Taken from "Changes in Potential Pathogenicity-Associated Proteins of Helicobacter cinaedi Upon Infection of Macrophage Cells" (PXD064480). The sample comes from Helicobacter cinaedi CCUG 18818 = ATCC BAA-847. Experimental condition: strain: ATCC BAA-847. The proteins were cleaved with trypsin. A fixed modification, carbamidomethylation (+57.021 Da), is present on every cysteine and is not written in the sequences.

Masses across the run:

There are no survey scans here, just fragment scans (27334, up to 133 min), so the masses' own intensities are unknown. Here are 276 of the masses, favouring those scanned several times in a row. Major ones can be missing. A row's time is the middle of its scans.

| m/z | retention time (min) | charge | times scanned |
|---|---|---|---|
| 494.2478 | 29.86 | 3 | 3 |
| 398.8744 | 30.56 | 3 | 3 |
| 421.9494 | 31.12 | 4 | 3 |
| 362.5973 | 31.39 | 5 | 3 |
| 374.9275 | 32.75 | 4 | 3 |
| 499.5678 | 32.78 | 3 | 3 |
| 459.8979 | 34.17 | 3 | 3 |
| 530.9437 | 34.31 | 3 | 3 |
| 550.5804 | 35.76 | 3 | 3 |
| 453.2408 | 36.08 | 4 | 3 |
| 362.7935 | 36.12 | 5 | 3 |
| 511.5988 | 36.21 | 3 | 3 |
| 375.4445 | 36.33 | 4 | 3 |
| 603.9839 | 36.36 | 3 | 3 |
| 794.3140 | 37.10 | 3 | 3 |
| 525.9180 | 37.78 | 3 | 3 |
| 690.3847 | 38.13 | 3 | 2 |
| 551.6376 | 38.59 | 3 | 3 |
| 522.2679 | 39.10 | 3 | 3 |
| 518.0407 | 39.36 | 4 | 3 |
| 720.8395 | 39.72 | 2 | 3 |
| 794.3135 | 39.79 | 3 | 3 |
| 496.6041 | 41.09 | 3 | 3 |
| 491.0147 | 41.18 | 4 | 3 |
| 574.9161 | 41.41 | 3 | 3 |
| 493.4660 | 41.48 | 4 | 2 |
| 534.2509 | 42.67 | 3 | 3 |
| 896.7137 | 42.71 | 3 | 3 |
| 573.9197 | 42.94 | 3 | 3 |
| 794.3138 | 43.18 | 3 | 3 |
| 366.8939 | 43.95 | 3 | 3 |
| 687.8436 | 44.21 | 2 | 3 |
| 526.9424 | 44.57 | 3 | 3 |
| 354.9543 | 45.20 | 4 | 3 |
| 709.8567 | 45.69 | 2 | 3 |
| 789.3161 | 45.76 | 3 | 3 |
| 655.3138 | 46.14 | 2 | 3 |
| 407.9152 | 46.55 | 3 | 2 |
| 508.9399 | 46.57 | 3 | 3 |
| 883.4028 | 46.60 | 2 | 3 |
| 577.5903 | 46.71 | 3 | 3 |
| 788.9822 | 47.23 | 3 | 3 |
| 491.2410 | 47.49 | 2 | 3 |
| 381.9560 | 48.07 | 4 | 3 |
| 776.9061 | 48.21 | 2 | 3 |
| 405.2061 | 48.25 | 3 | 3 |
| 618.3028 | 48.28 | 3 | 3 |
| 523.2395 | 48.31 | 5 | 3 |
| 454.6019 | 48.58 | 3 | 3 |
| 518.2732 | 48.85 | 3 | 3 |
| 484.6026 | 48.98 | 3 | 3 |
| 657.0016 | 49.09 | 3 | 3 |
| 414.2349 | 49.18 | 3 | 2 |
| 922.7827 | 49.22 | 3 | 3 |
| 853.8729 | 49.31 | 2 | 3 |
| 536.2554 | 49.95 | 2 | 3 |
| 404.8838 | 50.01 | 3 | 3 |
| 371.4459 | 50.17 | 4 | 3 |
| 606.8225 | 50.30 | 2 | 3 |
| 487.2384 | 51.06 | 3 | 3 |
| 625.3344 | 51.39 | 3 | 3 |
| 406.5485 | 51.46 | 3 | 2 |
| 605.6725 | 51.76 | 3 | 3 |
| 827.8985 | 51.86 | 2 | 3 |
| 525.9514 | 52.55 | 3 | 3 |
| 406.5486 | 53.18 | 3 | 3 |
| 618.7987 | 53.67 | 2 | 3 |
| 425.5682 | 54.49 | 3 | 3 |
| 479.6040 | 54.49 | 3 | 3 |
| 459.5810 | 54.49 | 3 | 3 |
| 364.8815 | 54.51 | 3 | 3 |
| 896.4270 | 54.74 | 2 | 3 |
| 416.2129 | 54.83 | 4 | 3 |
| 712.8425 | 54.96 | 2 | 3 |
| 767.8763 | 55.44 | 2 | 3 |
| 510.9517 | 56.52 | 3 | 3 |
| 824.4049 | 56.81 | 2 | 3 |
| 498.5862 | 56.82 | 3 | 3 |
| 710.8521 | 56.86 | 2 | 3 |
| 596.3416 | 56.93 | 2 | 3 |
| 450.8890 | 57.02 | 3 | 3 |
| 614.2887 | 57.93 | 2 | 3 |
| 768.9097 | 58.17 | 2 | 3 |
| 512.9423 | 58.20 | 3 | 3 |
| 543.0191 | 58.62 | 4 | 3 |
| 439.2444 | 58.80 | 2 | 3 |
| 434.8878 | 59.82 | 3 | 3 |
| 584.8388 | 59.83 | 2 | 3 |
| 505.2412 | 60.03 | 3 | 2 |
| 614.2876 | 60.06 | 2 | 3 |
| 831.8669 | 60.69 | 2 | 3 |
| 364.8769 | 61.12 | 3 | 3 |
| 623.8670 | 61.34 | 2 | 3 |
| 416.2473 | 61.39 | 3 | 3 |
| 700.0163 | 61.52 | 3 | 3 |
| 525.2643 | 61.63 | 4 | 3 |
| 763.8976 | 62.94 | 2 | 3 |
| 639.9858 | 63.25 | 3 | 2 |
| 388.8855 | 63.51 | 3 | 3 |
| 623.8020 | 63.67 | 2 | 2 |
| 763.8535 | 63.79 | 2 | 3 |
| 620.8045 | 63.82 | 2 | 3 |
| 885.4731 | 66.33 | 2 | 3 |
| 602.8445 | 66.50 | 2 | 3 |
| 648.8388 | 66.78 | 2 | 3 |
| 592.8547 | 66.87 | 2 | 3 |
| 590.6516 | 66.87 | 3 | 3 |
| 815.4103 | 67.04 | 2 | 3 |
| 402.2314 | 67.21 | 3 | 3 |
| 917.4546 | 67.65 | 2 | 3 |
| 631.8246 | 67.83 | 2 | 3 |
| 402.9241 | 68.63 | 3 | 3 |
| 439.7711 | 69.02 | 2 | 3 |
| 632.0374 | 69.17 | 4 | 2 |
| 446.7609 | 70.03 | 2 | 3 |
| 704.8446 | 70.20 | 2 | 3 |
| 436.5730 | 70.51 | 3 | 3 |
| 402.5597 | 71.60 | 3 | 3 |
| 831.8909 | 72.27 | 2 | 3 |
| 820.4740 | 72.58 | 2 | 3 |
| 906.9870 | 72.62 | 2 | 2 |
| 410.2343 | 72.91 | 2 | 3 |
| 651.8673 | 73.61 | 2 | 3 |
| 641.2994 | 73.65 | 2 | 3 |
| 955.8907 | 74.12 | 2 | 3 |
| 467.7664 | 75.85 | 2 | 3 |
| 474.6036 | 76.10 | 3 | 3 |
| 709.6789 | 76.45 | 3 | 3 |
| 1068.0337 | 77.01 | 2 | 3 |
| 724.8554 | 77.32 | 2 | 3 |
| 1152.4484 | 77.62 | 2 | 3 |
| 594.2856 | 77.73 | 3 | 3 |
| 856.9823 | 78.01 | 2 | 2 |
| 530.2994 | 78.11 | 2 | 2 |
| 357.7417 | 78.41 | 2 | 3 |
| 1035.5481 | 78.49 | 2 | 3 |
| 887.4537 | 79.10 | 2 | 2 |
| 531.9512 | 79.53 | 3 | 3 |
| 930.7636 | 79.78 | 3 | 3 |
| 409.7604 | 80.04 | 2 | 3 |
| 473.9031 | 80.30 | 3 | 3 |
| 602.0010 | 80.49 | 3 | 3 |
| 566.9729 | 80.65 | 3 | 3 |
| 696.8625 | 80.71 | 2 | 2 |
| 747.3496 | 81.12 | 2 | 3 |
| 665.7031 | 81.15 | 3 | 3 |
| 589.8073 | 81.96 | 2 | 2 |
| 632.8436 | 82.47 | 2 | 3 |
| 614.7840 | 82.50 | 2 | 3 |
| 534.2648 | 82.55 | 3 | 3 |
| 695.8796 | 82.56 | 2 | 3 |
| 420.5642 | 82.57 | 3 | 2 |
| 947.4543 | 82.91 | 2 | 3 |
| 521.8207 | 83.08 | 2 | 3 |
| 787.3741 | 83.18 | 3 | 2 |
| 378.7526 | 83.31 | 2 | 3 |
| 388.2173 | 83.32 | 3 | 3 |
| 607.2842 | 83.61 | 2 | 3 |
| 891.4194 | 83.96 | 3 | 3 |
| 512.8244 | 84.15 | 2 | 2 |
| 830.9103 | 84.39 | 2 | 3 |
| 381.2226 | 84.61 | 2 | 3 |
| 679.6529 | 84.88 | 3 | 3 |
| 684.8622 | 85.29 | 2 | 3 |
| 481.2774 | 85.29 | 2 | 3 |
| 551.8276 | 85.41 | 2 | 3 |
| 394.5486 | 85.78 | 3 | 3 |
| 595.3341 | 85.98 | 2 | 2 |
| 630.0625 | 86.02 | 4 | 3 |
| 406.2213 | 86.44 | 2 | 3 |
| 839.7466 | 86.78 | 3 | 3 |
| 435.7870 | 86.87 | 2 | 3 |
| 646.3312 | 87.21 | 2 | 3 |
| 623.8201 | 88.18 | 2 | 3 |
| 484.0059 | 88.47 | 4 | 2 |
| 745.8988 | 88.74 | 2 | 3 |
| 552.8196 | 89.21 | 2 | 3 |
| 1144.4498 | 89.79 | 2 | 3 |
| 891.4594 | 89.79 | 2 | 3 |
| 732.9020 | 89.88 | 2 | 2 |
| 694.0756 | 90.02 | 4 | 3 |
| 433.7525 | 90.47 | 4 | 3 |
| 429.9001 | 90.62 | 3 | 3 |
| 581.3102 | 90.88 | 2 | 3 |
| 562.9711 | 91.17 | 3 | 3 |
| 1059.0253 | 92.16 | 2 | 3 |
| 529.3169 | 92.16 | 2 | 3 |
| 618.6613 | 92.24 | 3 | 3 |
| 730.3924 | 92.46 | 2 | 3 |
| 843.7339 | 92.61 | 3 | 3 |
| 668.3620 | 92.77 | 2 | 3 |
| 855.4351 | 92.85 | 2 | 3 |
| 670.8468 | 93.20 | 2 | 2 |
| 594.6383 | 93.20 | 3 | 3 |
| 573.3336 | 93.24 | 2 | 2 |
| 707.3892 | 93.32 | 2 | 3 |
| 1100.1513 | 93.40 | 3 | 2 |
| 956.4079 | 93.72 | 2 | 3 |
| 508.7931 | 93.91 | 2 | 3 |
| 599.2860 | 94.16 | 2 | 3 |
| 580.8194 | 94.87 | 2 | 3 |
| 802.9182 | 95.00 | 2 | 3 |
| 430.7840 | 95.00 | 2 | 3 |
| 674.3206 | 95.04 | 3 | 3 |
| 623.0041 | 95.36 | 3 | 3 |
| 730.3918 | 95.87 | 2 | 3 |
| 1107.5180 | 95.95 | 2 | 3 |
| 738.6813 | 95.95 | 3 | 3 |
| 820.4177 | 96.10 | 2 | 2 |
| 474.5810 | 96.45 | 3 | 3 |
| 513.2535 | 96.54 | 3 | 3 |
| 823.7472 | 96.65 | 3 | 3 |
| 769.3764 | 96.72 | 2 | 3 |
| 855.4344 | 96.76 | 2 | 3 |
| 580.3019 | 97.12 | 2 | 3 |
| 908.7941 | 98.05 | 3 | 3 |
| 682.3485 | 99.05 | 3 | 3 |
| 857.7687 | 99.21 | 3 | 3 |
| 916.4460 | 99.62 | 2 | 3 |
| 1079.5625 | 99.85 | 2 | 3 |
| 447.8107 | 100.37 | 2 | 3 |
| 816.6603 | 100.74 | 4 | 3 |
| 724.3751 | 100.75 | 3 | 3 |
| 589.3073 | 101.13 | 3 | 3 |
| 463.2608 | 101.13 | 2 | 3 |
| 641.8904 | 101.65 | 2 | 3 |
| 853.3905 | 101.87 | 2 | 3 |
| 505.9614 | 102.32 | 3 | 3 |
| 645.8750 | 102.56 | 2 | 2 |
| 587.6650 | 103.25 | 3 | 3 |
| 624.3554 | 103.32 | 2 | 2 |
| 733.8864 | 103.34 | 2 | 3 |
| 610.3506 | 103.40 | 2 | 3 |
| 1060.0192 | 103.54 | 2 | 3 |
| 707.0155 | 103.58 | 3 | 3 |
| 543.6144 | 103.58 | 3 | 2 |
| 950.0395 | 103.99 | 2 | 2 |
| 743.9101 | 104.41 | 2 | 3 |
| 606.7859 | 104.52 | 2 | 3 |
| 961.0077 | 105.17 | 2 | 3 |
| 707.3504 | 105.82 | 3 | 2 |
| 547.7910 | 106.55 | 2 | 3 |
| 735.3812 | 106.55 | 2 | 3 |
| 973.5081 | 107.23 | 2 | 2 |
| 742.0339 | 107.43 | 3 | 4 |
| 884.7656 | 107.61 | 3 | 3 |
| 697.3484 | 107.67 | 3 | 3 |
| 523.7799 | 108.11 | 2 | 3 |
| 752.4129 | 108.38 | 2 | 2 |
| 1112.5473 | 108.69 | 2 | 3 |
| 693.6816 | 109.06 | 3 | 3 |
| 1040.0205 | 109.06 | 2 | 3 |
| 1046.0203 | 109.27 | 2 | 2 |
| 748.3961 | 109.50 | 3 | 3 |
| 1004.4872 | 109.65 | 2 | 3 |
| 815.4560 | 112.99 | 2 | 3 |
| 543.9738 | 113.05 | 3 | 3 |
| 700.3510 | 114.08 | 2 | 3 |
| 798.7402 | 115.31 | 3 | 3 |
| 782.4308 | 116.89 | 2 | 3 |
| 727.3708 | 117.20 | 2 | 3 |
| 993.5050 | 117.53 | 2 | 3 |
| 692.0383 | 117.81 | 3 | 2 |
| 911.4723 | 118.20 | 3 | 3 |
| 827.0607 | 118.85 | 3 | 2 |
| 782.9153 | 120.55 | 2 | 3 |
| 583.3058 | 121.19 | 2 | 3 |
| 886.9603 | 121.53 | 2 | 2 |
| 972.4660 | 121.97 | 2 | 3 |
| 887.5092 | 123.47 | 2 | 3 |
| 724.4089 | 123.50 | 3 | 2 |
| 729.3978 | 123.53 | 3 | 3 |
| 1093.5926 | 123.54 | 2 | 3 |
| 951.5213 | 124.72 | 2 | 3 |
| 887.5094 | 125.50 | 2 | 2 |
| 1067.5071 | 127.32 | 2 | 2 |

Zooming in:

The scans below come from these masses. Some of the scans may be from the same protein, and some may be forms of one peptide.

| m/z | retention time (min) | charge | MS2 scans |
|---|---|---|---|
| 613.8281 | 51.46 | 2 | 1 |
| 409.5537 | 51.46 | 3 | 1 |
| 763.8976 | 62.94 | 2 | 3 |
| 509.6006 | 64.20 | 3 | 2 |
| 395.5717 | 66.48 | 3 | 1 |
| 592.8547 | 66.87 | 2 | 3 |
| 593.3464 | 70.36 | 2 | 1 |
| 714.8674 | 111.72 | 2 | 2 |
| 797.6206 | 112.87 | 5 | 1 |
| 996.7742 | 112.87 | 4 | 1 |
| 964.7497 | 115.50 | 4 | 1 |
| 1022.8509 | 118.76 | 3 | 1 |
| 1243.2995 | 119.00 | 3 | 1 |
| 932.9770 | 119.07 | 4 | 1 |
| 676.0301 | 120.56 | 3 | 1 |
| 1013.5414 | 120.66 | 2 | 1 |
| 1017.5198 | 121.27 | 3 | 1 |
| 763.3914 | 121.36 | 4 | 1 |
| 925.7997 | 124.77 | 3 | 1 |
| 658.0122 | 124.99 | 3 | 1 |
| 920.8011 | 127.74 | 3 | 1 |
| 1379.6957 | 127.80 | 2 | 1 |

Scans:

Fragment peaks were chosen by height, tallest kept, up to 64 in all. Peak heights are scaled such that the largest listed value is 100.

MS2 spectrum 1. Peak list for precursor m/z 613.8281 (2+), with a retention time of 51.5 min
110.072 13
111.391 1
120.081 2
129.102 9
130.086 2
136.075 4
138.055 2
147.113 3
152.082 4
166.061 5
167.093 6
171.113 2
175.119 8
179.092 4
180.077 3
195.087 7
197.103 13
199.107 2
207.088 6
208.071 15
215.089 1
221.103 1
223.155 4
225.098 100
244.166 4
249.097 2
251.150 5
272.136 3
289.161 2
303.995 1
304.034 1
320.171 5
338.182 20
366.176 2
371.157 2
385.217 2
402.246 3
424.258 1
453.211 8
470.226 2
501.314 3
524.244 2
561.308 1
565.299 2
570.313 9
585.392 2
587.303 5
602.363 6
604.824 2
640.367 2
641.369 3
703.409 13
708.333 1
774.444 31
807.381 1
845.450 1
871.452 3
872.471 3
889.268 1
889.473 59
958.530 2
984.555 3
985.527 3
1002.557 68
Identified fragments: 175.119 y1 | 289.161 y2 | 402.246 y3 | 501.314 y4 | 602.363 y5 | 703.409 y6 | 774.444 y7 | 889.473 y8 | 1002.557 y9 | 570.313 y10(2+) | 225.098 b2 | 338.182 b3 | 453.211 b4 | 524.244 b5 | 272.136 y2-NH3 | 385.217 y3-NH3 | 984.555 y9-H2O | 985.527 y9-NH3 | 561.308 y10-H2O(2+) | 207.088 b2-H2O | 320.171 b3-H2O | 708.333 b7-H2O | 197.103 a2 | 604.824 parent-H2O(2+) | 223.155 HL-CO internal | 251.150 HL internal | 366.176 HLD internal | 110.072 imm(H)
Likeliest peptide: SHLDATTVLNR (0.99)
From: ATP synthase subunit beta (atpD, A0AAI8QH18)

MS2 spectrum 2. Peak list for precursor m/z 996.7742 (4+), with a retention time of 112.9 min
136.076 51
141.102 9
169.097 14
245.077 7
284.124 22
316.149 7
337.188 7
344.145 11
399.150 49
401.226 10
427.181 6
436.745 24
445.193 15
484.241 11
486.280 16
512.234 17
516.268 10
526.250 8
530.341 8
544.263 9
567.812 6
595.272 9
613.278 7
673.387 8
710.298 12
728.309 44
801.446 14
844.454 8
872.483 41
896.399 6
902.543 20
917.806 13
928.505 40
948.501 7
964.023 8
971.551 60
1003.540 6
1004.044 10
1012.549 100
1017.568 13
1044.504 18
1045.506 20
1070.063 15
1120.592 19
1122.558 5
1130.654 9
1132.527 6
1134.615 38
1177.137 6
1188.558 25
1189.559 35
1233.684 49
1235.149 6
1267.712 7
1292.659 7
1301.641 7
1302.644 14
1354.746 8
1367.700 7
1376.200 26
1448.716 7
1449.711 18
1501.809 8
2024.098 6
Identified fragments: 530.341 y4 | 902.543 y8 | 1017.568 y9 | 1130.654 y10 | 1267.712 y11 | 1354.746 y12 | 1501.809 y13 | 844.454 y15(2+) | 928.505 y17(2+) | 964.023 y18(2+) | 2024.098 y19 | 1012.549 y19(2+) | 1070.063 y20(2+) | 1120.592 y21(2+) | 1177.137 y22(2+) | 1376.200 y26(2+) | 917.806 y26(3+) | 673.387 b7 | 801.446 b8 | 401.226 b8(2+) | 872.483 b9 | 436.745 b9(2+) | 971.551 b10 | 486.280 b10(2+) | 1134.615 b11 | 567.812 b11(2+) | 1233.684 b12 | 1003.540 y19-H2O(2+) | 1004.044 y19-NH3(2+) | 1367.700 y26-NH3(2+) | 169.097 b2-NH3 | 284.124 PAD internal | 337.188 PAPA internal | 344.145 DDL internal | 399.150 PADD internal | 445.193 DDLT internal | 512.234 PADDL internal | 613.278 PADDLT internal | 136.076 imm(Y)
Likeliest peptide: KGSITSVQAVYVPADDLTDPAPASVFSHLDATTVLNRK (0.99)
From: ATP synthase subunit beta (atpD, A0AAI8QH18)

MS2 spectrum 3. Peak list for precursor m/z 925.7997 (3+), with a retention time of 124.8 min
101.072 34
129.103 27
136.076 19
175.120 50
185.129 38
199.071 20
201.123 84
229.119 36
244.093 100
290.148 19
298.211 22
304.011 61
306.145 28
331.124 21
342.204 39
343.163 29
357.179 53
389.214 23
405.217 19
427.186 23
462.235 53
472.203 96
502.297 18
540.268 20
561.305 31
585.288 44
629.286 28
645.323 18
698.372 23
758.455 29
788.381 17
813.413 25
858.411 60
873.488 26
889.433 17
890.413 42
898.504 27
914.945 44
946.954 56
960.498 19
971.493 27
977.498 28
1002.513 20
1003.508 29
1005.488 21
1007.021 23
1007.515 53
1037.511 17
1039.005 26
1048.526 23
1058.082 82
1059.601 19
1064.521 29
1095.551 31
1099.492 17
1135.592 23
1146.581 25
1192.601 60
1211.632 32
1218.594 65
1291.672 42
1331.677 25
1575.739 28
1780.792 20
Identified fragments: 175.120 y1 | 290.148 y2 | 389.214 y3 | 502.297 y4 | 758.455 y6 | 873.488 y7 | 1002.513 y8 | 1218.594 y10 | 1331.677 y11 | 1575.739 y13 | 788.381 y13(2+) | 890.413 y15(2+) | 946.954 y16(2+) | 1003.508 y17(2+) | 1039.005 y18(2+) | 1095.551 y19(2+) | 229.119 b2 | 357.179 b3 | 472.203 b4 | 585.288 b5 | 698.372 b6 | 858.411 y15-CH4SO(2+) | 914.945 y16-CH4SO(2+) | 971.493 y17-CH4SO(2+) | 1064.521 b19-NH3(2+) | 201.123 a2 | 298.211 IIA internal | 342.204 DII internal | 101.072 imm(Q)
Likeliest peptide: DLQDIIAILGM(+15.99)DELSEEDKQIVDR isolated at M+1 (0.99)
From: ATP synthase subunit beta (atpD, A0AAI8QH18)

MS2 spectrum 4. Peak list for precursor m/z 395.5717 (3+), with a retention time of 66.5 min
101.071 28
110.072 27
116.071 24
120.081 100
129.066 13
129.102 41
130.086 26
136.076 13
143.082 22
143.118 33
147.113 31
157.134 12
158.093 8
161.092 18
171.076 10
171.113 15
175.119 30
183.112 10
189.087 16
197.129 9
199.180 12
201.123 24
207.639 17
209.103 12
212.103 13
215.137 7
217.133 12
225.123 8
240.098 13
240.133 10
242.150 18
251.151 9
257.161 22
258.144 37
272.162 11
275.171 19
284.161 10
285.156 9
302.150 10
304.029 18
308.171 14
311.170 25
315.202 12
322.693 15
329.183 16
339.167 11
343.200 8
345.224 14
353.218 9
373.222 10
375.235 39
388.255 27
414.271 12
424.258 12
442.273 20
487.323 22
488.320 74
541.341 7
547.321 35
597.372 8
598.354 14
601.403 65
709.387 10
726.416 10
Identified fragments: 147.113 y1 | 275.171 y2 | 388.255 y3 | 487.323 y4 | 171.113 b2 | 272.162 b3 | 329.183 b4 | 129.102 y1-H2O | 130.086 y1-NH3 | 257.161 y2-H2O | 258.144 y2-NH3 | 598.354 y5-NH3 | 726.416 y6-NH3 | 311.170 b4-H2O | 424.258 b5-H2O | 143.118 a2 | 343.200 ATGI internal | 101.071 imm(Q)
Likeliest peptide: VATGIQQVLQK (0.99)
From: ATP synthase subunit beta (atpD, A0AAI8QH18)

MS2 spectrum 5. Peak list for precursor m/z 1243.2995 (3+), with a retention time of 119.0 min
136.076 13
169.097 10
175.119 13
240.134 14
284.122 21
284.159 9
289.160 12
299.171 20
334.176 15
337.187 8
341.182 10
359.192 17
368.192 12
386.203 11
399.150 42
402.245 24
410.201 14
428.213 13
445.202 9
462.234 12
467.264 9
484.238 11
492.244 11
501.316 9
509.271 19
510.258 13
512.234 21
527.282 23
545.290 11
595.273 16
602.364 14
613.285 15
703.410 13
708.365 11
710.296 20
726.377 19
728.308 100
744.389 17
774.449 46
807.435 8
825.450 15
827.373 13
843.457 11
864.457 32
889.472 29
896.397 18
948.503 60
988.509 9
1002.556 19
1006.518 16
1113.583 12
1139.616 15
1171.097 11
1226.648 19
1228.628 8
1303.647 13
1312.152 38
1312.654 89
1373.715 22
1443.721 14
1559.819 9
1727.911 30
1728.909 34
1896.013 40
Against scan 1, the neutral mass is about 2501.24 Da heavier. Recurring here: that scan's y2, y3, y4, y5, y6, y7, y8 and y9.
Identified fragments: 175.119 y1 | 289.160 y2 | 402.245 y3 | 501.316 y4 | 602.364 y5 | 703.410 y6 | 774.449 y7 | 889.472 y8 | 1002.556 y9 | 1139.616 y10 | 1226.648 y11 | 1373.715 y12 | 1559.819 y14 | 1727.911 y16 | 864.457 y16(2+) | 1896.013 y18 | 948.503 y18(2+) | 1312.152 y25(2+) | 359.192 b4 | 545.290 b6 | 744.389 b8 | 843.457 b9 | 1006.518 b10 | 1303.647 y25-NH3(2+) | 240.134 b3-H2O | 341.182 b4-H2O | 428.213 b5-H2O | 527.282 b6-H2O | 726.377 b8-H2O | 825.450 b9-H2O | 988.509 b10-H2O | 169.097 PA internal | 284.122 PAD internal | 299.171 VQA internal | 334.176 AVY internal | 337.187 PAPA internal | 386.203 SVQA internal | 399.150 PADD internal | 462.234 QAVY internal | 512.234 PADDL internal | 613.285 PADDLT internal | 136.076 imm(Y) | 1312.654 y25(2+) iso1 | 1728.909 y16 iso1
Likeliest peptide: GSITSVQAVYVPADDLTDPAPASVFSHLDATTVLNR (0.99)
From: ATP synthase subunit beta (atpD, A0AAI8QH18)

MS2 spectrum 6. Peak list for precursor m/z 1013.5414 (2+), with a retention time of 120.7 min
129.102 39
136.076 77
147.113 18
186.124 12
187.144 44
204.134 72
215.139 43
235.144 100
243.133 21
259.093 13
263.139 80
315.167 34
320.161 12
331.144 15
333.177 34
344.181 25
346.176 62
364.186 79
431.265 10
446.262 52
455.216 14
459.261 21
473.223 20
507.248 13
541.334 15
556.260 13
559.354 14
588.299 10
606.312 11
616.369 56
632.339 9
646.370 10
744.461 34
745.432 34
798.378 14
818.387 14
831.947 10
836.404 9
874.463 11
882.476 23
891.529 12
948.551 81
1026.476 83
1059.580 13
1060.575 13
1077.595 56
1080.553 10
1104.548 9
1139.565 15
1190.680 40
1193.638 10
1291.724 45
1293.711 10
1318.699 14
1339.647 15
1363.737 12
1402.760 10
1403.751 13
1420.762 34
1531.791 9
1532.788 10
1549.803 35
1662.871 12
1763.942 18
Identified fragments: 147.113 y1 | 204.134 y2 | 333.177 y3 | 446.262 y4 | 616.369 y6 | 744.461 y7 | 891.529 y8 | 948.551 y9 | 1077.595 y10 | 1190.680 y11 | 1291.724 y12 | 646.370 y12(2+) | 1420.762 y13 | 1549.803 y14 | 831.947 y15(2+) | 1763.942 y16 | 882.476 y16(2+) | 263.139 b2 | 364.186 b3 | 606.312 b5 | 836.404 b7 | 129.102 y1-H2O | 186.124 y2-H2O | 315.167 y3-H2O | 541.334 y5-H2O | 1059.580 y10-H2O | 1060.575 y10-NH3 | 1402.760 y13-H2O | 1403.751 y13-NH3 | 1531.791 y14-H2O | 1532.788 y14-NH3 | 346.176 b3-H2O | 459.261 b4-H2O | 588.299 b5-H2O | 818.387 b7-H2O | 235.144 a2 | 187.144 TL-CO internal | 215.139 TL internal | 243.133 LE internal | 259.093 EE internal | 344.181 TLE internal | 473.223 TLEE internal | 136.076 imm(Y)
Likeliest peptide: YVTLEETLEGFKGILEGK (0.99)
From: ATP synthase subunit beta (atpD, A0AAI8QH18)
Probably co-isolated: IGCLNMSLIPMLCGSSFK (2+), giving 331.144 b3 | 798.378 y7 | 1026.476 y9 | 1139.565 y10

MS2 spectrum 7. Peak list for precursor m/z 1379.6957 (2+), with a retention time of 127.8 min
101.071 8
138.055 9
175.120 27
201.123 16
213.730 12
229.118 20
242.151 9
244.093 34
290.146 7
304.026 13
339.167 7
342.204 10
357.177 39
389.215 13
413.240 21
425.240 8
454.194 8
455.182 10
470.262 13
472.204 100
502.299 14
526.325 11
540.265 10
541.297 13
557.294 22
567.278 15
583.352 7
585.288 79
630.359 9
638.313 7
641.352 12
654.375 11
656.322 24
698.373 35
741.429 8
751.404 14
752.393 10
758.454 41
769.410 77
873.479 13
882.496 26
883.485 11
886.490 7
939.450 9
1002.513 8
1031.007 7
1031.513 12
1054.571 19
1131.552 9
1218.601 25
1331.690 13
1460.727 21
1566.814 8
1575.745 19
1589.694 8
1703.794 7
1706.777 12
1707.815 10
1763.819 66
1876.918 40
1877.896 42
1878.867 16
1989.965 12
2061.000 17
Identified fragments: 175.120 y1 | 290.146 y2 | 389.215 y3 | 502.299 y4 | 630.359 y5 | 758.454 y6 | 873.479 y7 | 1002.513 y8 | 1131.552 y9 | 1218.601 y10 | 1331.690 y11 | 1460.727 y12 | 1575.745 y13 | 1706.777 y14 | 1763.819 y15 | 1876.918 y16 | 1989.965 y17 | 2061.000 y18 | 1031.007 y18(2+) | 229.118 b2 | 357.177 b3 | 472.204 b4 | 585.288 b5 | 698.373 b6 | 769.410 b7 | 882.496 b8 | 741.429 y6-NH3 | 339.167 b3-H2O | 454.194 b4-H2O | 455.182 b4-NH3 | 567.278 b5-H2O | 751.404 b7-H2O | 752.393 b7-NH3 | 201.123 a2 | 557.294 a5 | 242.151 LQ internal | 244.093 QD internal | 342.204 DII internal | 413.240 DIIA internal | 470.262 LQDI internal | 101.071 imm(Q) | 1031.513 y18(2+) iso1
Likeliest peptide: DLQDIIAILGMDELSEEDKQIVDR (0.99)
From: ATP synthase subunit beta (atpD, A0AAI8QH18)

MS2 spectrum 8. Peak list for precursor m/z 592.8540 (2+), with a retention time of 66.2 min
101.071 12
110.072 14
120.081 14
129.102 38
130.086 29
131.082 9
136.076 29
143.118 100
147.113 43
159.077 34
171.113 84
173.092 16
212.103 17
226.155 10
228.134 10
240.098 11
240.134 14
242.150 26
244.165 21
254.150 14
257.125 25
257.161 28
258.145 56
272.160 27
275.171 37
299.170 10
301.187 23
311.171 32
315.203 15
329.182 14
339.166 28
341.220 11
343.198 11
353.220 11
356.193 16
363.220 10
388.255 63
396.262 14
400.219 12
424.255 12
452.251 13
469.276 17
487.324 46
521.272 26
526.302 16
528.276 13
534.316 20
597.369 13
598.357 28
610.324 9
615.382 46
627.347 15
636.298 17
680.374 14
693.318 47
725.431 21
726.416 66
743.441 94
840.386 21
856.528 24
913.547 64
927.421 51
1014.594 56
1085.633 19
Same neutral mass as scan 4, in a different charge state and at about the same time. The peaks in common include that scan's b2, b3, b4, y1, y2, y3 and y4.
Identified fragments: 147.113 y1 | 275.171 y2 | 388.255 y3 | 487.324 y4 | 615.382 y5 | 743.441 y6 | 856.528 y7 | 913.547 y8 | 1014.594 y9 | 1085.633 y10 | 171.113 b2 | 272.160 b3 | 329.182 b4 | 129.102 y1-H2O | 130.086 y1-NH3 | 257.161 y2-H2O | 258.145 y2-NH3 | 598.357 y5-NH3 | 726.416 y6-NH3 | 534.316 y10-H2O(2+) | 254.150 b3-H2O | 311.171 b4-H2O | 424.255 b5-H2O | 680.374 b7-H2O | 143.118 a2 | 244.165 a3 | 301.187 a4 | 131.082 TG-CO internal | 159.077 TG internal | 173.092 AT internal | 228.134 QV internal | 242.150 IQ internal | 257.125 QQ internal | 299.170 GIQ internal | 341.220 QVL internal | 343.198 ATGI internal | 356.193 QQV internal | 400.219 TGIQ internal | 469.276 IQQV internal | 101.071 imm(Q)
Likeliest peptide: VATGIQQVLQK (0.99)
From: ATP synthase subunit beta (atpD, A0AAI8QH18)

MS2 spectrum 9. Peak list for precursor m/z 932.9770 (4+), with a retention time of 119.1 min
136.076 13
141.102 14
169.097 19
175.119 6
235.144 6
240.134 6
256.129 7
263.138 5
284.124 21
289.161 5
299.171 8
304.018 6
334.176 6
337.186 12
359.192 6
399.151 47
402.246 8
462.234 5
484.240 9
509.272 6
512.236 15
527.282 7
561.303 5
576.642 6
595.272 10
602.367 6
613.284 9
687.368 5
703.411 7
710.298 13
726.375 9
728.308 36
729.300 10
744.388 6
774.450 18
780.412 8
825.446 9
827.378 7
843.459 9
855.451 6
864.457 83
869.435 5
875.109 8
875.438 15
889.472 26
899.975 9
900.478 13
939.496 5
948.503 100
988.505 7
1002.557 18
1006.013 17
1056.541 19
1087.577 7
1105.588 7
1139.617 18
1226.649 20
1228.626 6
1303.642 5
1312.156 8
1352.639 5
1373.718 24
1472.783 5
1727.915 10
Identified fragments: 175.119 y1 | 289.161 y2 | 402.246 y3 | 602.367 y5 | 703.411 y6 | 774.450 y7 | 889.472 y8 | 1002.557 y9 | 1139.617 y10 | 1226.649 y11 | 1373.718 y12 | 687.368 y12(2+) | 1472.783 y13 | 780.412 y14(2+) | 1727.915 y16 | 864.457 y16(2+) | 576.642 y16(3+) | 899.975 y17(2+) | 948.503 y18(2+) | 1006.013 y19(2+) | 1056.541 y20(2+) | 1312.156 y25(2+) | 875.109 y25(3+) | 359.192 b4 | 744.388 b8 | 843.459 b9 | 1105.588 b11 | 561.303 y10-H2O(2+) | 855.451 y16-H2O(2+) | 939.496 y18-H2O(2+) | 1303.642 y25-NH3(2+) | 240.134 b3-H2O | 527.282 b6-H2O | 726.375 b8-H2O | 825.446 b9-H2O | 988.505 b10-H2O | 1087.577 b11-H2O | 141.102 PA-CO internal | 169.097 PA internal | 235.144 VY-CO internal | 256.129 PAS internal | 263.138 VY internal | 284.124 PAD internal | 299.171 VQA internal | 334.176 AVY internal | 337.186 PAPA internal | 399.151 PADD internal | 462.234 QAVY internal | 512.236 PADDL internal | 613.284 PADDLT internal | 136.076 imm(Y) | 875.438 y25(3+) iso1 | 900.478 y17(2+) iso1
Likeliest peptide: GSITSVQAVYVPADDLTDPAPASVFSHLDATTVLNR isolated at M+1 (0.99)
From: ATP synthase subunit beta (atpD, A0AAI8QH18)

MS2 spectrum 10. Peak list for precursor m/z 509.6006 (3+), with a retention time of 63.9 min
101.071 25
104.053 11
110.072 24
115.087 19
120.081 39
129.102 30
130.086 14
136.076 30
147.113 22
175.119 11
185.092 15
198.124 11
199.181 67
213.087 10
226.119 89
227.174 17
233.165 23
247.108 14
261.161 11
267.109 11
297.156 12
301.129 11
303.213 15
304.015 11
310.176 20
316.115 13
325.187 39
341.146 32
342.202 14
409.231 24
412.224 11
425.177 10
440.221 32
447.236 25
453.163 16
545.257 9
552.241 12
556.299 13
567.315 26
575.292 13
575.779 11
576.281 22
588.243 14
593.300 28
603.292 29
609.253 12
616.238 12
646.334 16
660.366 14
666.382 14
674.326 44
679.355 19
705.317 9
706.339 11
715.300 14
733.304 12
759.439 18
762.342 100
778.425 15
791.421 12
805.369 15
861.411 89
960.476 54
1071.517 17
Identified fragments: 147.113 y1 | 310.176 y2 | 447.236 y3 | 576.281 y4 | 705.317 y5 | 762.342 y6 | 861.411 y7 | 960.476 y8 | 593.300 y10(2+) | 227.174 b2 | 342.202 b3 | 567.315 b5 | 666.382 b6 | 129.102 y1-H2O | 130.086 y1-NH3 | 1071.517 y9-NH3 | 199.181 a2 | 185.092 DP-CO internal | 198.124 PQ-CO internal | 213.087 DP internal | 226.119 PQ internal | 267.109 EH internal | 301.129 HY internal | 316.115 GEE internal | 325.187 PQV internal | 341.146 DPQ internal | 101.071 imm(Q) | 110.072 imm(H) | 136.076 imm(Y)
Likeliest peptide: ILDPQVVGEEHYK (0.99)
From: ATP synthase subunit beta (atpD, A0AAI8QH18)

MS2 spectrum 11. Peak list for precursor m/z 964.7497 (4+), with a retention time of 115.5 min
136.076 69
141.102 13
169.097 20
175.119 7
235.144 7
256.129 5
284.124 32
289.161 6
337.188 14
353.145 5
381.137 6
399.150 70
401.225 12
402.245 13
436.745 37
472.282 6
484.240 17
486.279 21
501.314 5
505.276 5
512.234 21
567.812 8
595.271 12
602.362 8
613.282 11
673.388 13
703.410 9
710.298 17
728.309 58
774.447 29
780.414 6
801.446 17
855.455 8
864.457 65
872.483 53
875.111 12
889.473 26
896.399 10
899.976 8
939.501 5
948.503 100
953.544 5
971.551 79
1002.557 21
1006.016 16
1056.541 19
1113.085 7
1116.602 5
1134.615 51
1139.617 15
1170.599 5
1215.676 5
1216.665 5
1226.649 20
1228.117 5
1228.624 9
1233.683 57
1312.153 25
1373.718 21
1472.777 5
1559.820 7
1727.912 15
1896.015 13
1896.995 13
Compared with scan 5, this peptide measures about 128.09 Da heavier. Shared peaks include scan 5's y10, y11, y12, y14, y16, y16(2+), y18(2+) and y25(2+). Shifted by that mass: that scan's b6 to 673.388 (b7 here), b8 to 872.483 (b9 here), b9 to 971.551 (b10 here), b10 to 1134.615 (b11 here).
Identified fragments: 175.119 y1 | 289.161 y2 | 402.245 y3 | 501.314 y4 | 602.362 y5 | 703.410 y6 | 774.447 y7 | 889.473 y8 | 1002.557 y9 | 1139.617 y10 | 1226.649 y11 | 1373.718 y12 | 1472.777 y13 | 1559.820 y14 | 780.414 y14(2+) | 1727.912 y16 | 864.457 y16(2+) | 899.976 y17(2+) | 948.503 y18(2+) | 1006.016 y19(2+) | 1056.541 y20(2+) | 1113.085 y21(2+) | 1170.599 y22(2+) | 1228.117 y23(2+) | 1312.153 y25(2+) | 875.111 y25(3+) | 673.388 b7 | 801.446 b8 | 401.225 b8(2+) | 872.483 b9 | 436.745 b9(2+) | 971.551 b10 | 486.279 b10(2+) | 1134.615 b11 | 567.812 b11(2+) | 1233.683 b12 | 939.501 y18-H2O(2+) | 169.097 b2-NH3 | 256.129 b3-NH3 | 235.144 b5-H2O(2+) | 855.455 b9-NH3 | 953.544 b10-H2O | 1116.602 b11-H2O | 1215.676 b12-H2O | 1216.665 b12-NH3 | 284.124 PAD internal | 337.188 PAPA internal | 399.150 PADD internal | 512.234 PADDL internal | 613.282 PADDLT internal | 136.076 imm(Y) | 1228.624 y23(2+) iso1
Likeliest peptide: KGSITSVQAVYVPADDLTDPAPASVFSHLDATTVLNR (0.99)
From: ATP synthase subunit beta (atpD, A0AAI8QH18)

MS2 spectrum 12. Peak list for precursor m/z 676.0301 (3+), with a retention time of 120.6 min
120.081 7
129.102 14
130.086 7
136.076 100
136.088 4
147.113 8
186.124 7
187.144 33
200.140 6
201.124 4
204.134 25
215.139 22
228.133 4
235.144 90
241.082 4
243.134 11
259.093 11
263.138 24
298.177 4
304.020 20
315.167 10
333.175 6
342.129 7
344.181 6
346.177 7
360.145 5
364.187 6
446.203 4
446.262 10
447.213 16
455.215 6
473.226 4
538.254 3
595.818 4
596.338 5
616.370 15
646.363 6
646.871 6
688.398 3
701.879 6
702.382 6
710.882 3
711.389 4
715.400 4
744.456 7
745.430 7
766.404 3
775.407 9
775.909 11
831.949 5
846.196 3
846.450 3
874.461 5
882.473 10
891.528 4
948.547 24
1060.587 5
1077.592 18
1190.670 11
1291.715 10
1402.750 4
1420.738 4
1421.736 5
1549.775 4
Same neutral mass as scan 6, in a different charge state and at about the same time. Shared peaks include scan 6's y8, y9, y10, y11, y12, y12(2+), y15(2+) and y16(2+).
Identified fragments: 147.113 y1 | 204.134 y2 | 333.175 y3 | 446.262 y4 | 616.370 y6 | 744.456 y7 | 891.528 y8 | 948.547 y9 | 1077.592 y10 | 1190.670 y11 | 1291.715 y12 | 646.363 y12(2+) | 710.882 y13(2+) | 775.407 y14(2+) | 831.949 y15(2+) | 882.473 y16(2+) | 263.138 b2 | 364.187 b3 | 129.102 y1-H2O | 130.086 y1-NH3 | 186.124 y2-H2O | 315.167 y3-H2O | 1402.750 y13-H2O | 701.879 y13-H2O(2+) | 702.382 y13-NH3(2+) | 766.404 y14-H2O(2+) | 346.177 b3-H2O | 235.144 a2 | 187.144 TL-CO internal | 201.124 VT internal | 215.139 TL internal | 241.082 EE-H2O internal | 243.134 LE internal | 259.093 EE internal | 344.181 TLE internal | 473.226 TLEE internal | 120.081 imm(F) | 136.076 imm(Y) | 711.389 y13(2+) iso1 | 775.909 y14(2+) iso1
Likeliest peptide: YVTLEETLEGFKGILEGK (0.99)
From: ATP synthase subunit beta (atpD, A0AAI8QH18)

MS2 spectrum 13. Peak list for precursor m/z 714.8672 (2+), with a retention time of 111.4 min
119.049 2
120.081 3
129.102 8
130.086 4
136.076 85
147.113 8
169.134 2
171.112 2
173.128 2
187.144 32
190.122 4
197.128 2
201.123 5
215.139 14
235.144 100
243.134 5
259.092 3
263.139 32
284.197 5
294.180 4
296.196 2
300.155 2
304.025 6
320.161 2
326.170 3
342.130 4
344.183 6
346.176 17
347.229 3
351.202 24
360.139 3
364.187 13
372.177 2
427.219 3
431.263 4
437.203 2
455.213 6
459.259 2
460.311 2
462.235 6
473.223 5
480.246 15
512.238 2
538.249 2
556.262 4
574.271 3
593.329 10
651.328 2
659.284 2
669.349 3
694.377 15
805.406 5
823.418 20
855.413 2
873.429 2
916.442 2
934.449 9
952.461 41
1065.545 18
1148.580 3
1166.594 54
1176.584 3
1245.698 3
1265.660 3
Against scan 6, the neutral mass is about 597.35 Da lighter. Shared peaks include scan 6's b2, b3 and y1. Moved by the same mass: scan 6's y8 to 294.180 (y2 here), y9 to 351.202 (y3 here), y10 to 480.246 (y4 here), y11 to 593.329 (y5 here), y12 to 694.377 (y6 here).
Identified fragments: 147.113 y1 | 294.180 y2 | 351.202 y3 | 480.246 y4 | 593.329 y5 | 694.377 y6 | 823.418 y7 | 952.461 y8 | 1065.545 y9 | 1166.594 y10 | 1265.660 y11 | 263.139 b2 | 364.187 b3 | 129.102 y1-H2O | 130.086 y1-NH3 | 462.235 y4-H2O | 805.406 y7-H2O | 934.449 y8-H2O | 1148.580 y10-H2O | 346.176 b3-H2O | 459.259 b4-H2O | 235.144 a2 | 173.128 VT-CO internal | 187.144 TL-CO internal | 197.128 TL-H2O internal | 201.123 VT internal | 215.139 TL internal | 243.134 LE internal | 259.092 EE internal | 300.155 LEG internal | 326.170 TLE-H2O internal | 342.130 EET-H2O internal | 344.183 TLE internal | 360.139 EET internal | 372.177 LEE internal | 473.223 TLEE internal | 120.081 imm(F) | 136.076 imm(Y)
Likeliest peptide: YVTLEETLEGFK (0.99)
From: ATP synthase subunit beta (atpD, A0AAI8QH18)

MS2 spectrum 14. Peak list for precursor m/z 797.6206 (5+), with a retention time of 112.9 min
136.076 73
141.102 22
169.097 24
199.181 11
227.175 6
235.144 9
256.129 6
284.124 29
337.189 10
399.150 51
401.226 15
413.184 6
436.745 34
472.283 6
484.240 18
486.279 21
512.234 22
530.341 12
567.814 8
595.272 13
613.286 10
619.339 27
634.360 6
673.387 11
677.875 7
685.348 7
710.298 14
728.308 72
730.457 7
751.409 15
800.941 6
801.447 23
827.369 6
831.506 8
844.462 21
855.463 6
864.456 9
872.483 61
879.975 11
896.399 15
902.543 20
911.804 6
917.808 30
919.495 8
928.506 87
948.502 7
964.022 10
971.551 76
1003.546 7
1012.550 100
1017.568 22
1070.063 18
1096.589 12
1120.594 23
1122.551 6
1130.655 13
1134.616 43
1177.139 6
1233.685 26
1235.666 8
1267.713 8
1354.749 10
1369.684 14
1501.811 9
The same neutral mass as scan 2, at another charge and at about the same time. Recurring here: scan 2's y15(2+), y17(2+), y18(2+), y19(2+), y20(2+), y21(2+), y22(2+) and y26(3+).
Identified fragments: 530.341 y4 | 730.457 y6 | 831.506 y7 | 902.543 y8 | 1017.568 y9 | 1130.655 y10 | 1267.713 y11 | 634.360 y11(2+) | 1354.749 y12 | 677.875 y12(2+) | 1501.811 y13 | 751.409 y13(2+) | 800.941 y14(2+) | 844.462 y15(2+) | 879.975 y16(2+) | 928.506 y17(2+) | 619.339 y17(3+) | 964.022 y18(2+) | 1012.550 y19(2+) | 1070.063 y20(2+) | 1120.594 y21(2+) | 1177.139 y22(2+) | 917.808 y26(3+) | 673.387 b7 | 801.447 b8 | 401.226 b8(2+) | 872.483 b9 | 436.745 b9(2+) | 971.551 b10 | 486.279 b10(2+) | 1134.616 b11 | 567.814 b11(2+) | 1233.685 b12 | 919.495 y17-H2O(2+) | 1003.546 y19-H2O(2+) | 169.097 b2-NH3 | 256.129 b3-NH3 | 235.144 b5-H2O(2+) | 855.463 b9-NH3 | 284.124 PAD internal | 337.189 PAPA internal | 399.150 PADD internal | 512.234 PADDL internal | 613.286 PADDLT internal | 136.076 imm(Y)
Likeliest peptide: KGSITSVQAVYVPADDLTDPAPASVFSHLDATTVLNRK (0.99)
From: ATP synthase subunit beta (atpD, A0AAI8QH18)

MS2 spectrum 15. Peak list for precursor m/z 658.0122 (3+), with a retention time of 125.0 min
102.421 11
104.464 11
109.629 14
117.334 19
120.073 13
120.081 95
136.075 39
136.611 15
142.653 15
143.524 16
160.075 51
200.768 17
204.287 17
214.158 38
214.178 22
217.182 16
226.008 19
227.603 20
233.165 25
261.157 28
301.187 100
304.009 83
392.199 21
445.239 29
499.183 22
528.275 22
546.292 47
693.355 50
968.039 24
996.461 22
Identified fragments: 301.187 y3 | 445.239 y5 | 546.292 y6 | 693.355 y7 | 261.157 b2 | 528.275 y6-H2O | 233.165 a2 | 392.199 PFF internal | 120.081 imm(F)
Likeliest peptide: FLSQPFFVAEIFTGSPGK (0.90)
From: ATP synthase subunit beta (atpD, A0AAI8QH18)

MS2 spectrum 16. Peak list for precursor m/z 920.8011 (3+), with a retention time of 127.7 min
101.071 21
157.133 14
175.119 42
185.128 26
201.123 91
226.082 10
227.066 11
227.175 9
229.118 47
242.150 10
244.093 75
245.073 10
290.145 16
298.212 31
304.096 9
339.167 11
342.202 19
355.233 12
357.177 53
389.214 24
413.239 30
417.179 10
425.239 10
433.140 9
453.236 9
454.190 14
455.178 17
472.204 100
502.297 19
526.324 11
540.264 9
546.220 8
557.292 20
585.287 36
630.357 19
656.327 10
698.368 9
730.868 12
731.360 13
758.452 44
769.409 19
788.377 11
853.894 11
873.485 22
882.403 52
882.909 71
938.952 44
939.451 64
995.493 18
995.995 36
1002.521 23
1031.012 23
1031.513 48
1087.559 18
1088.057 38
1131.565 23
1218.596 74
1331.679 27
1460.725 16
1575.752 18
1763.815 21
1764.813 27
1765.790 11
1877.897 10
Identified fragments: 175.119 y1 | 290.145 y2 | 389.214 y3 | 502.297 y4 | 630.357 y5 | 758.452 y6 | 873.485 y7 | 1002.521 y8 | 1131.565 y9 | 1218.596 y10 | 1331.679 y11 | 1460.725 y12 | 730.868 y12(2+) | 1575.752 y13 | 788.377 y13(2+) | 853.894 y14(2+) | 1763.815 y15 | 882.403 y15(2+) | 938.952 y16(2+) | 995.493 y17(2+) | 1031.012 y18(2+) | 1087.559 y19(2+) | 229.118 b2 | 357.177 b3 | 472.204 b4 | 585.287 b5 | 698.368 b6 | 769.409 b7 | 339.167 b3-H2O | 454.190 b4-H2O | 455.178 b4-NH3 | 201.123 a2 | 557.292 a5 | 157.133 IA-CO internal | 185.128 IA internal | 227.175 II internal | 242.150 LQ internal | 244.093 QD internal | 298.212 IIA internal | 304.096 GMD internal | 342.202 DII internal | 355.233 AILG internal | 413.239 DIIA internal | 417.179 LGMD internal | 433.140 GMDE internal | 101.071 imm(Q) | 882.909 y15(2+) iso1 | 939.451 y16(2+) iso1 | 995.995 y17(2+) iso1 | 1031.513 y18(2+) iso1 | 1088.057 y19(2+) iso1 | 1764.813 y15 iso1
Likeliest peptide: DLQDIIAILGMDELSEEDKQIVDR isolated at M+2 (0.99)
From: ATP synthase subunit beta (atpD, A0AAI8QH18)

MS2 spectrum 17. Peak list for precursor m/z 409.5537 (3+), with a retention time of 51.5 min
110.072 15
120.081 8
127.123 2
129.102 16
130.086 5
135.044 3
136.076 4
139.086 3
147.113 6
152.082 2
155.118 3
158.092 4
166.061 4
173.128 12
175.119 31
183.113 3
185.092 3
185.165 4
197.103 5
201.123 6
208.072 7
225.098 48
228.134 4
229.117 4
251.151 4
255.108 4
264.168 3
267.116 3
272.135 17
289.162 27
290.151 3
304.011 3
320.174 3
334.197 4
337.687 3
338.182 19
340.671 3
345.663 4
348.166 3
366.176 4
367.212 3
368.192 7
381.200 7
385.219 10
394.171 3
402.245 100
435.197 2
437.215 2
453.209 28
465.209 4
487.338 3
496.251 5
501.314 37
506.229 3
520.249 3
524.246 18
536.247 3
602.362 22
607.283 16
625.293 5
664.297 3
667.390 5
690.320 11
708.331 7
The same neutral mass as scan 1, in a different charge state and at about the same time. The peaks in common include scan 1's b3, b4, b5, y1, y2, y3, y4 and y5.
Identified fragments: 175.119 y1 | 289.162 y2 | 402.245 y3 | 501.314 y4 | 602.362 y5 | 225.098 b2 | 338.182 b3 | 453.209 b4 | 524.246 b5 | 625.293 b6 | 158.092 y1-NH3 | 272.135 y2-NH3 | 385.219 y3-NH3 | 320.174 b3-H2O | 435.197 b4-H2O | 607.283 b6-H2O | 708.331 b7-H2O | 197.103 a2 | 496.251 a5 | 173.128 TV-CO internal | 183.113 TV-H2O internal | 201.123 TV internal | 228.134 LN internal | 229.117 LD internal | 251.151 HL internal | 366.176 HLD internal | 437.215 HLDA internal | 110.072 imm(H)
Likeliest peptide: SHLDATTVLNR (0.99)
From: ATP synthase subunit beta (atpD, A0AAI8QH18)

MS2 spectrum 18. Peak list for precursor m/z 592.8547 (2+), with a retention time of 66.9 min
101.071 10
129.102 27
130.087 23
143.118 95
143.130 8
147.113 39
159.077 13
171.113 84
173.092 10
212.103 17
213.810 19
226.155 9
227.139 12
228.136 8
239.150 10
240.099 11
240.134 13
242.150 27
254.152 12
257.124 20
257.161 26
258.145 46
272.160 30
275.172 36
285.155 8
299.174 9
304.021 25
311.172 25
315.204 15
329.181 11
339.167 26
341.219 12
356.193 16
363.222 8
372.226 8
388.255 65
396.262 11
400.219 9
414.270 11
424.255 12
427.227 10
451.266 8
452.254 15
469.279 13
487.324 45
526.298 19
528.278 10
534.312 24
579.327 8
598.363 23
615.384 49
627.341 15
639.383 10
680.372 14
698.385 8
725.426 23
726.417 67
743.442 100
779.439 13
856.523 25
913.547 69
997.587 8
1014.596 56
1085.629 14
Same precursor as scan 8. Shared peaks include that scan's y3, y4, y5, y6, y7, y8, y9 and y10.
Identified fragments: 147.113 y1 | 275.172 y2 | 388.255 y3 | 487.324 y4 | 615.384 y5 | 743.442 y6 | 372.226 y6(2+) | 856.523 y7 | 913.547 y8 | 1014.596 y9 | 1085.629 y10 | 171.113 b2 | 272.160 b3 | 329.181 b4 | 698.385 b7 | 129.102 y1-H2O | 130.087 y1-NH3 | 257.161 y2-H2O | 258.145 y2-NH3 | 726.417 y6-NH3 | 534.312 y10-H2O(2+) | 254.152 b3-H2O | 311.172 b4-H2O | 424.255 b5-H2O | 680.372 b7-H2O | 779.439 b8-H2O | 143.118 a2 | 159.077 TG internal | 173.092 AT internal | 228.136 QV internal | 242.150 IQ internal | 257.124 QQ internal | 299.174 GIQ internal | 341.219 QVL internal | 356.193 QQV internal | 400.219 TGIQ internal | 427.227 GIQQ internal | 469.279 IQQV internal | 101.071 imm(Q)
Likeliest peptide: VATGIQQVLQK (0.99)
From: ATP synthase subunit beta (atpD, A0AAI8QH18)

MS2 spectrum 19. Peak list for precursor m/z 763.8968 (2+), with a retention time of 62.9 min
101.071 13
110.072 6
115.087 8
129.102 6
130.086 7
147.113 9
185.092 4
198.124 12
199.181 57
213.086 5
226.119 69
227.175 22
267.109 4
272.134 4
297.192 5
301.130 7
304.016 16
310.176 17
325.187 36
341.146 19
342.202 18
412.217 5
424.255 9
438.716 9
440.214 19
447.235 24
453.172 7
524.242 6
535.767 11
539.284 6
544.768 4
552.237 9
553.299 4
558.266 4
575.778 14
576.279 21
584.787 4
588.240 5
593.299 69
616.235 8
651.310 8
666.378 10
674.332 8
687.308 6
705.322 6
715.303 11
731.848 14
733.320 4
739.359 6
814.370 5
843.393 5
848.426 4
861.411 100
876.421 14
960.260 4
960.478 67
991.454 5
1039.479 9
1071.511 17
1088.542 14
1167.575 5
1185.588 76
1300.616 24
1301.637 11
The same neutral mass as scan 10, at another charge. Recurring here: scan 10's y1, y2, y3, y4, y5, y7, y8 and y10(2+).
Identified fragments: 147.113 y1 | 310.176 y2 | 447.235 y3 | 576.279 y4 | 705.322 y5 | 861.411 y7 | 960.478 y8 | 1088.542 y9 | 544.768 y9(2+) | 1185.588 y10 | 593.299 y10(2+) | 1300.616 y11 | 227.175 b2 | 342.202 b3 | 666.378 b6 | 129.102 y1-H2O | 130.086 y1-NH3 | 558.266 y4-H2O | 687.308 y5-H2O | 843.393 y7-H2O | 1071.511 y9-NH3 | 535.767 y9-H2O(2+) | 1167.575 y10-H2O | 584.787 y10-NH3(2+) | 199.181 a2 | 185.092 DP-CO internal | 198.124 PQ-CO internal | 213.086 DP internal | 226.119 PQ internal | 267.109 EH internal | 301.130 HY internal | 325.187 PQV internal | 341.146 DPQ internal | 424.255 PQVV internal | 440.214 DPQV internal | 453.172 GEEH internal | 101.071 imm(Q) | 110.072 imm(H)
Likeliest peptide: ILDPQVVGEEHYK (0.98)
From: ATP synthase subunit beta (atpD, A0AAI8QH18)

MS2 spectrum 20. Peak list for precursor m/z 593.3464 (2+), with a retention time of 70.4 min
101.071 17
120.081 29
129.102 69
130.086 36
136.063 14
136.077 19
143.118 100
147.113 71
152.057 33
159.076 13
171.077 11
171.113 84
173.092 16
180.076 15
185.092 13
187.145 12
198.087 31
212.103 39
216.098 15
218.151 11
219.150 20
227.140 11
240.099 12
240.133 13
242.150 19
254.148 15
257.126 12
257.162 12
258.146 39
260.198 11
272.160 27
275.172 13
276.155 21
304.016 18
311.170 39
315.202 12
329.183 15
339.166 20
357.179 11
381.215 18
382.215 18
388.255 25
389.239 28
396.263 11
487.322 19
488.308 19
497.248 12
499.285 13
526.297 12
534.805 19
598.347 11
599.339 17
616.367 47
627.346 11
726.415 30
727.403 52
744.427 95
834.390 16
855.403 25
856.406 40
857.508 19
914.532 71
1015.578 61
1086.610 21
Relative to scan 18, the neutral mass is about 0.98 Da heavier. Recurring here: scan 18's b2, b3, b4, y1, y2, y3 and y4. Moved by the same mass: that scan's y5 to 616.367, y6 to 744.427, y7 to 857.508, y8 to 914.532, y9 to 1015.578.
Identified fragments: 147.113 y1 | 275.172 y2 | 388.255 y3 | 487.322 y4 | 616.367 y5 | 744.427 y6 | 857.508 y7 | 914.532 y8 | 1015.578 y9 | 1086.610 y10 | 171.113 b2 | 272.160 b3 | 329.183 b4 | 129.102 y1-H2O | 130.086 y1-NH3 | 257.162 y2-H2O | 258.146 y2-NH3 | 599.339 y5-NH3 | 727.403 y6-NH3 | 499.285 y9-H2O(2+) | 534.805 y10-H2O(2+) | 254.148 b3-H2O | 311.170 b4-H2O | 143.118 a2 | 159.076 TG internal | 173.092 AT internal | 242.150 IQ internal | 357.179 QQ(+0.98)V internal | 101.071 imm(Q)
Likeliest peptide: VATGIQQ(+0.98)VLQK (0.60); alternatively VATGIQQVLQ(+0.98)K (0.30)
Same sequence; the site is what is uncertain.
From: ATP synthase subunit beta (atpD, A0AAI8QH18)

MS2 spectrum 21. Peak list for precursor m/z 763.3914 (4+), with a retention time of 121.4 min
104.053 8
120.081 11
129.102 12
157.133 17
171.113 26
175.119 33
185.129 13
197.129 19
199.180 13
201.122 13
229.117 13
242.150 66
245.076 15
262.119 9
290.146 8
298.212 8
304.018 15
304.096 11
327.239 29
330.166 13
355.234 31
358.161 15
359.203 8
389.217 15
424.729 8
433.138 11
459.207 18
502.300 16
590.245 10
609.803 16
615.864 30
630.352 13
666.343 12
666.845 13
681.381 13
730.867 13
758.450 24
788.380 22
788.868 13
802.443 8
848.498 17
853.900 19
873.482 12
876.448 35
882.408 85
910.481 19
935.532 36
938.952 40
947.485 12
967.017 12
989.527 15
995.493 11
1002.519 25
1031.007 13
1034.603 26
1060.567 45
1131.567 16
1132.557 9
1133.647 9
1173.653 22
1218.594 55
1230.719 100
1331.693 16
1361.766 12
Identified fragments: 175.119 y1 | 290.146 y2 | 389.217 y3 | 502.300 y4 | 630.352 y5 | 758.450 y6 | 873.482 y7 | 1002.519 y8 | 1131.567 y9 | 1218.594 y10 | 609.803 y10(2+) | 1331.693 y11 | 666.343 y11(2+) | 730.867 y12(2+) | 788.380 y13(2+) | 853.900 y14(2+) | 882.408 y15(2+) | 938.952 y16(2+) | 995.493 y17(2+) | 1031.007 y18(2+) | 876.448 b7 | 989.527 b8 | 1060.567 b9 | 1173.653 b10 | 157.133 IA-CO internal | 171.113 LG internal | 185.129 IA internal | 201.122 LS internal | 229.117 DL internal | 242.150 LQ internal | 245.076 DE internal | 298.212 IIA internal | 304.096 GMD internal | 330.166 ELS internal | 355.234 AILG internal | 358.161 DEL internal | 433.138 GMDE internal | 459.207 ELSE internal | 104.053 imm(M) | 666.845 y11(2+) iso1
Likeliest peptide: YKDLQDIIAILGMDELSEEDKQIVDR isolated at M+1 (0.99)
From: ATP synthase subunit beta (atpD, A0AAI8QH18)

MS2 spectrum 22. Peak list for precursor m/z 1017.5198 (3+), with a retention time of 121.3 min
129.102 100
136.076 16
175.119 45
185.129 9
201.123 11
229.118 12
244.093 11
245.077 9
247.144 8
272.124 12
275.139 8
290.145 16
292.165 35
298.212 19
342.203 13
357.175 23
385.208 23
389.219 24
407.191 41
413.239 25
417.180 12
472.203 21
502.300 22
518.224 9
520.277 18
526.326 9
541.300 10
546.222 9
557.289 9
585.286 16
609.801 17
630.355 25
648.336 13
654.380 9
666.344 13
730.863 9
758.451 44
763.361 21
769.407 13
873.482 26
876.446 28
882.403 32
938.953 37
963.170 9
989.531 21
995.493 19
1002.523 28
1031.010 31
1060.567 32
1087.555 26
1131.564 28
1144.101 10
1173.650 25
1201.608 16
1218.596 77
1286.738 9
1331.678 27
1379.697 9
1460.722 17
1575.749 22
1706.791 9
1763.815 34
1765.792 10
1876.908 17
Identified fragments: 175.119 y1 | 290.145 y2 | 389.219 y3 | 502.300 y4 | 630.355 y5 | 758.451 y6 | 873.482 y7 | 1002.523 y8 | 1131.564 y9 | 1218.596 y10 | 609.801 y10(2+) | 1331.678 y11 | 666.344 y11(2+) | 1460.722 y12 | 730.863 y12(2+) | 1575.749 y13 | 1706.791 y14 | 1763.815 y15 | 882.403 y15(2+) | 1876.908 y16 | 938.953 y16(2+) | 995.493 y17(2+) | 1031.010 y18(2+) | 1087.555 y19(2+) | 1144.101 y20(2+) | 1201.608 y21(2+) | 1379.697 y24(2+) | 292.165 b2 | 407.191 b3 | 520.277 b4 | 648.336 b5 | 763.361 b6 | 876.446 b7 | 989.531 b8 | 1060.567 b9 | 1173.650 b10 | 1286.738 b11 | 275.139 b2-NH3 | 185.129 IA internal | 201.123 LS internal | 229.118 DL internal | 244.093 QD internal | 245.077 DE internal | 298.212 IIA internal | 342.203 DII internal | 357.175 DLQ internal | 413.239 DIIA internal | 417.180 LGMD internal | 472.203 DLQD internal | 136.076 imm(Y)
Likeliest peptide: YKDLQDIIAILGMDELSEEDKQIVDR isolated at M+1 (0.99)
From: ATP synthase subunit beta (atpD, A0AAI8QH18)

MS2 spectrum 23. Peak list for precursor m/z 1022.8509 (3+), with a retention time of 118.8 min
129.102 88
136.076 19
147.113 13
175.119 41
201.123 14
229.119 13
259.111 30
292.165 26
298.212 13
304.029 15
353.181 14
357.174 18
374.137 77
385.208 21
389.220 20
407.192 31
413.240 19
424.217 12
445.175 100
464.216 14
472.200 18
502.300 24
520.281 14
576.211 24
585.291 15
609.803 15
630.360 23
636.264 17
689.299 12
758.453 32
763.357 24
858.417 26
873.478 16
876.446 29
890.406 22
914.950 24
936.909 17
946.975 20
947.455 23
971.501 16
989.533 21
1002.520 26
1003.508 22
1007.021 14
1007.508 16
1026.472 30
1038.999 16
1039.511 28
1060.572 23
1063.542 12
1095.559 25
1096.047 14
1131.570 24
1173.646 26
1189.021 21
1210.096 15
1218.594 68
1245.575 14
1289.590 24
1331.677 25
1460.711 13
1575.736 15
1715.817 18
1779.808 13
Identified fragments: 175.119 y1 | 389.220 y3 | 502.300 y4 | 630.360 y5 | 758.453 y6 | 873.478 y7 | 1002.520 y8 | 1131.570 y9 | 1218.594 y10 | 609.803 y10(2+) | 1331.677 y11 | 1460.711 y12 | 1575.736 y13 | 1779.808 y15 | 890.406 y15(2+) | 1003.508 y17(2+) | 1038.999 y18(2+) | 1095.559 y19(2+) | 292.165 b2 | 407.192 b3 | 520.281 b4 | 763.357 b6 | 876.446 b7 | 989.533 b8 | 1060.572 b9 | 1173.646 b10 | 1715.817 y15-CH4SO | 971.501 b8-H2O | 1210.096 b21-NH3(2+) | 201.123 LS internal | 229.119 DL internal | 298.212 IIA internal | 357.174 DLQ internal | 413.240 DIIA internal | 472.200 DLQD internal | 136.076 imm(Y)
Likeliest peptide: YKDLQDIIAILGM(+15.99)DELSEEDKQIVDR isolated at M+1 (0.99)
From: ATP synthase subunit beta (atpD, A0AAI8QH18)

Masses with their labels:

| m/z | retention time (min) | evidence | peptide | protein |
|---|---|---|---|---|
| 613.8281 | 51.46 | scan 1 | SHLDATTVLNR | atpD |
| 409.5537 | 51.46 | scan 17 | SHLDATTVLNR | atpD |
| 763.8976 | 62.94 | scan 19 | ILDPQVVGEEHYK | atpD |
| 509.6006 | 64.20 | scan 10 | ILDPQVVGEEHYK | atpD |
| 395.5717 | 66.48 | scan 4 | VATGIQQVLQK | atpD |
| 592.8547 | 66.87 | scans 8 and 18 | VATGIQQVLQK | atpD |
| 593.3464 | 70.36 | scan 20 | VATGIQQ(+0.98)VLQK (site uncertain) | atpD |
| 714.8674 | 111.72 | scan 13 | YVTLEETLEGFK | atpD |
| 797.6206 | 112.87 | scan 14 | KGSITSVQAVYVPADDLTDPAPASVFSHLDATTVLNRK | atpD |
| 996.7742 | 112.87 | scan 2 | KGSITSVQAVYVPADDLTDPAPASVFSHLDATTVLNRK | atpD |
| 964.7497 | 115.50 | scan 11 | KGSITSVQAVYVPADDLTDPAPASVFSHLDATTVLNR | atpD |
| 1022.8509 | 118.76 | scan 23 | YKDLQDIIAILGM(+15.99)DELSEEDKQIVDR isolated at M+1 | atpD |
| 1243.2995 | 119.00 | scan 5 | GSITSVQAVYVPADDLTDPAPASVFSHLDATTVLNR | atpD |
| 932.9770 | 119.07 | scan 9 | GSITSVQAVYVPADDLTDPAPASVFSHLDATTVLNR isolated at M+1 | atpD |
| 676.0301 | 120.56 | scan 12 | YVTLEETLEGFKGILEGK | atpD |
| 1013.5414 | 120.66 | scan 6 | YVTLEETLEGFKGILEGK | atpD |
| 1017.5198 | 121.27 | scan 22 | YKDLQDIIAILGMDELSEEDKQIVDR isolated at M+1 | atpD |
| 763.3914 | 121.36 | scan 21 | YKDLQDIIAILGMDELSEEDKQIVDR isolated at M+1 | atpD |
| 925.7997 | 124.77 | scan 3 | DLQDIIAILGM(+15.99)DELSEEDKQIVDR isolated at M+1 | atpD |
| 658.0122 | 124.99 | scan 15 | FLSQPFFVAEIFTGSPGK | atpD |
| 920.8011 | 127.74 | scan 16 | DLQDIIAILGMDELSEEDKQIVDR isolated at M+2 | atpD |
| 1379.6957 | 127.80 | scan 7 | DLQDIIAILGMDELSEEDKQIVDR | atpD |

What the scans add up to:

- Scans 1, 2, 3, 4, 5, 6, 7, 8, 9, 10, 11, 12, 13, 14, 15, 16, 17, 18, 19, 20, 21, 22 and 23: 11 peptides of ATP synthase subunit beta (atpD, A0AAI8QH18). These scans cover residues 291-328, 347-396 and 403-438 of its 466 residues.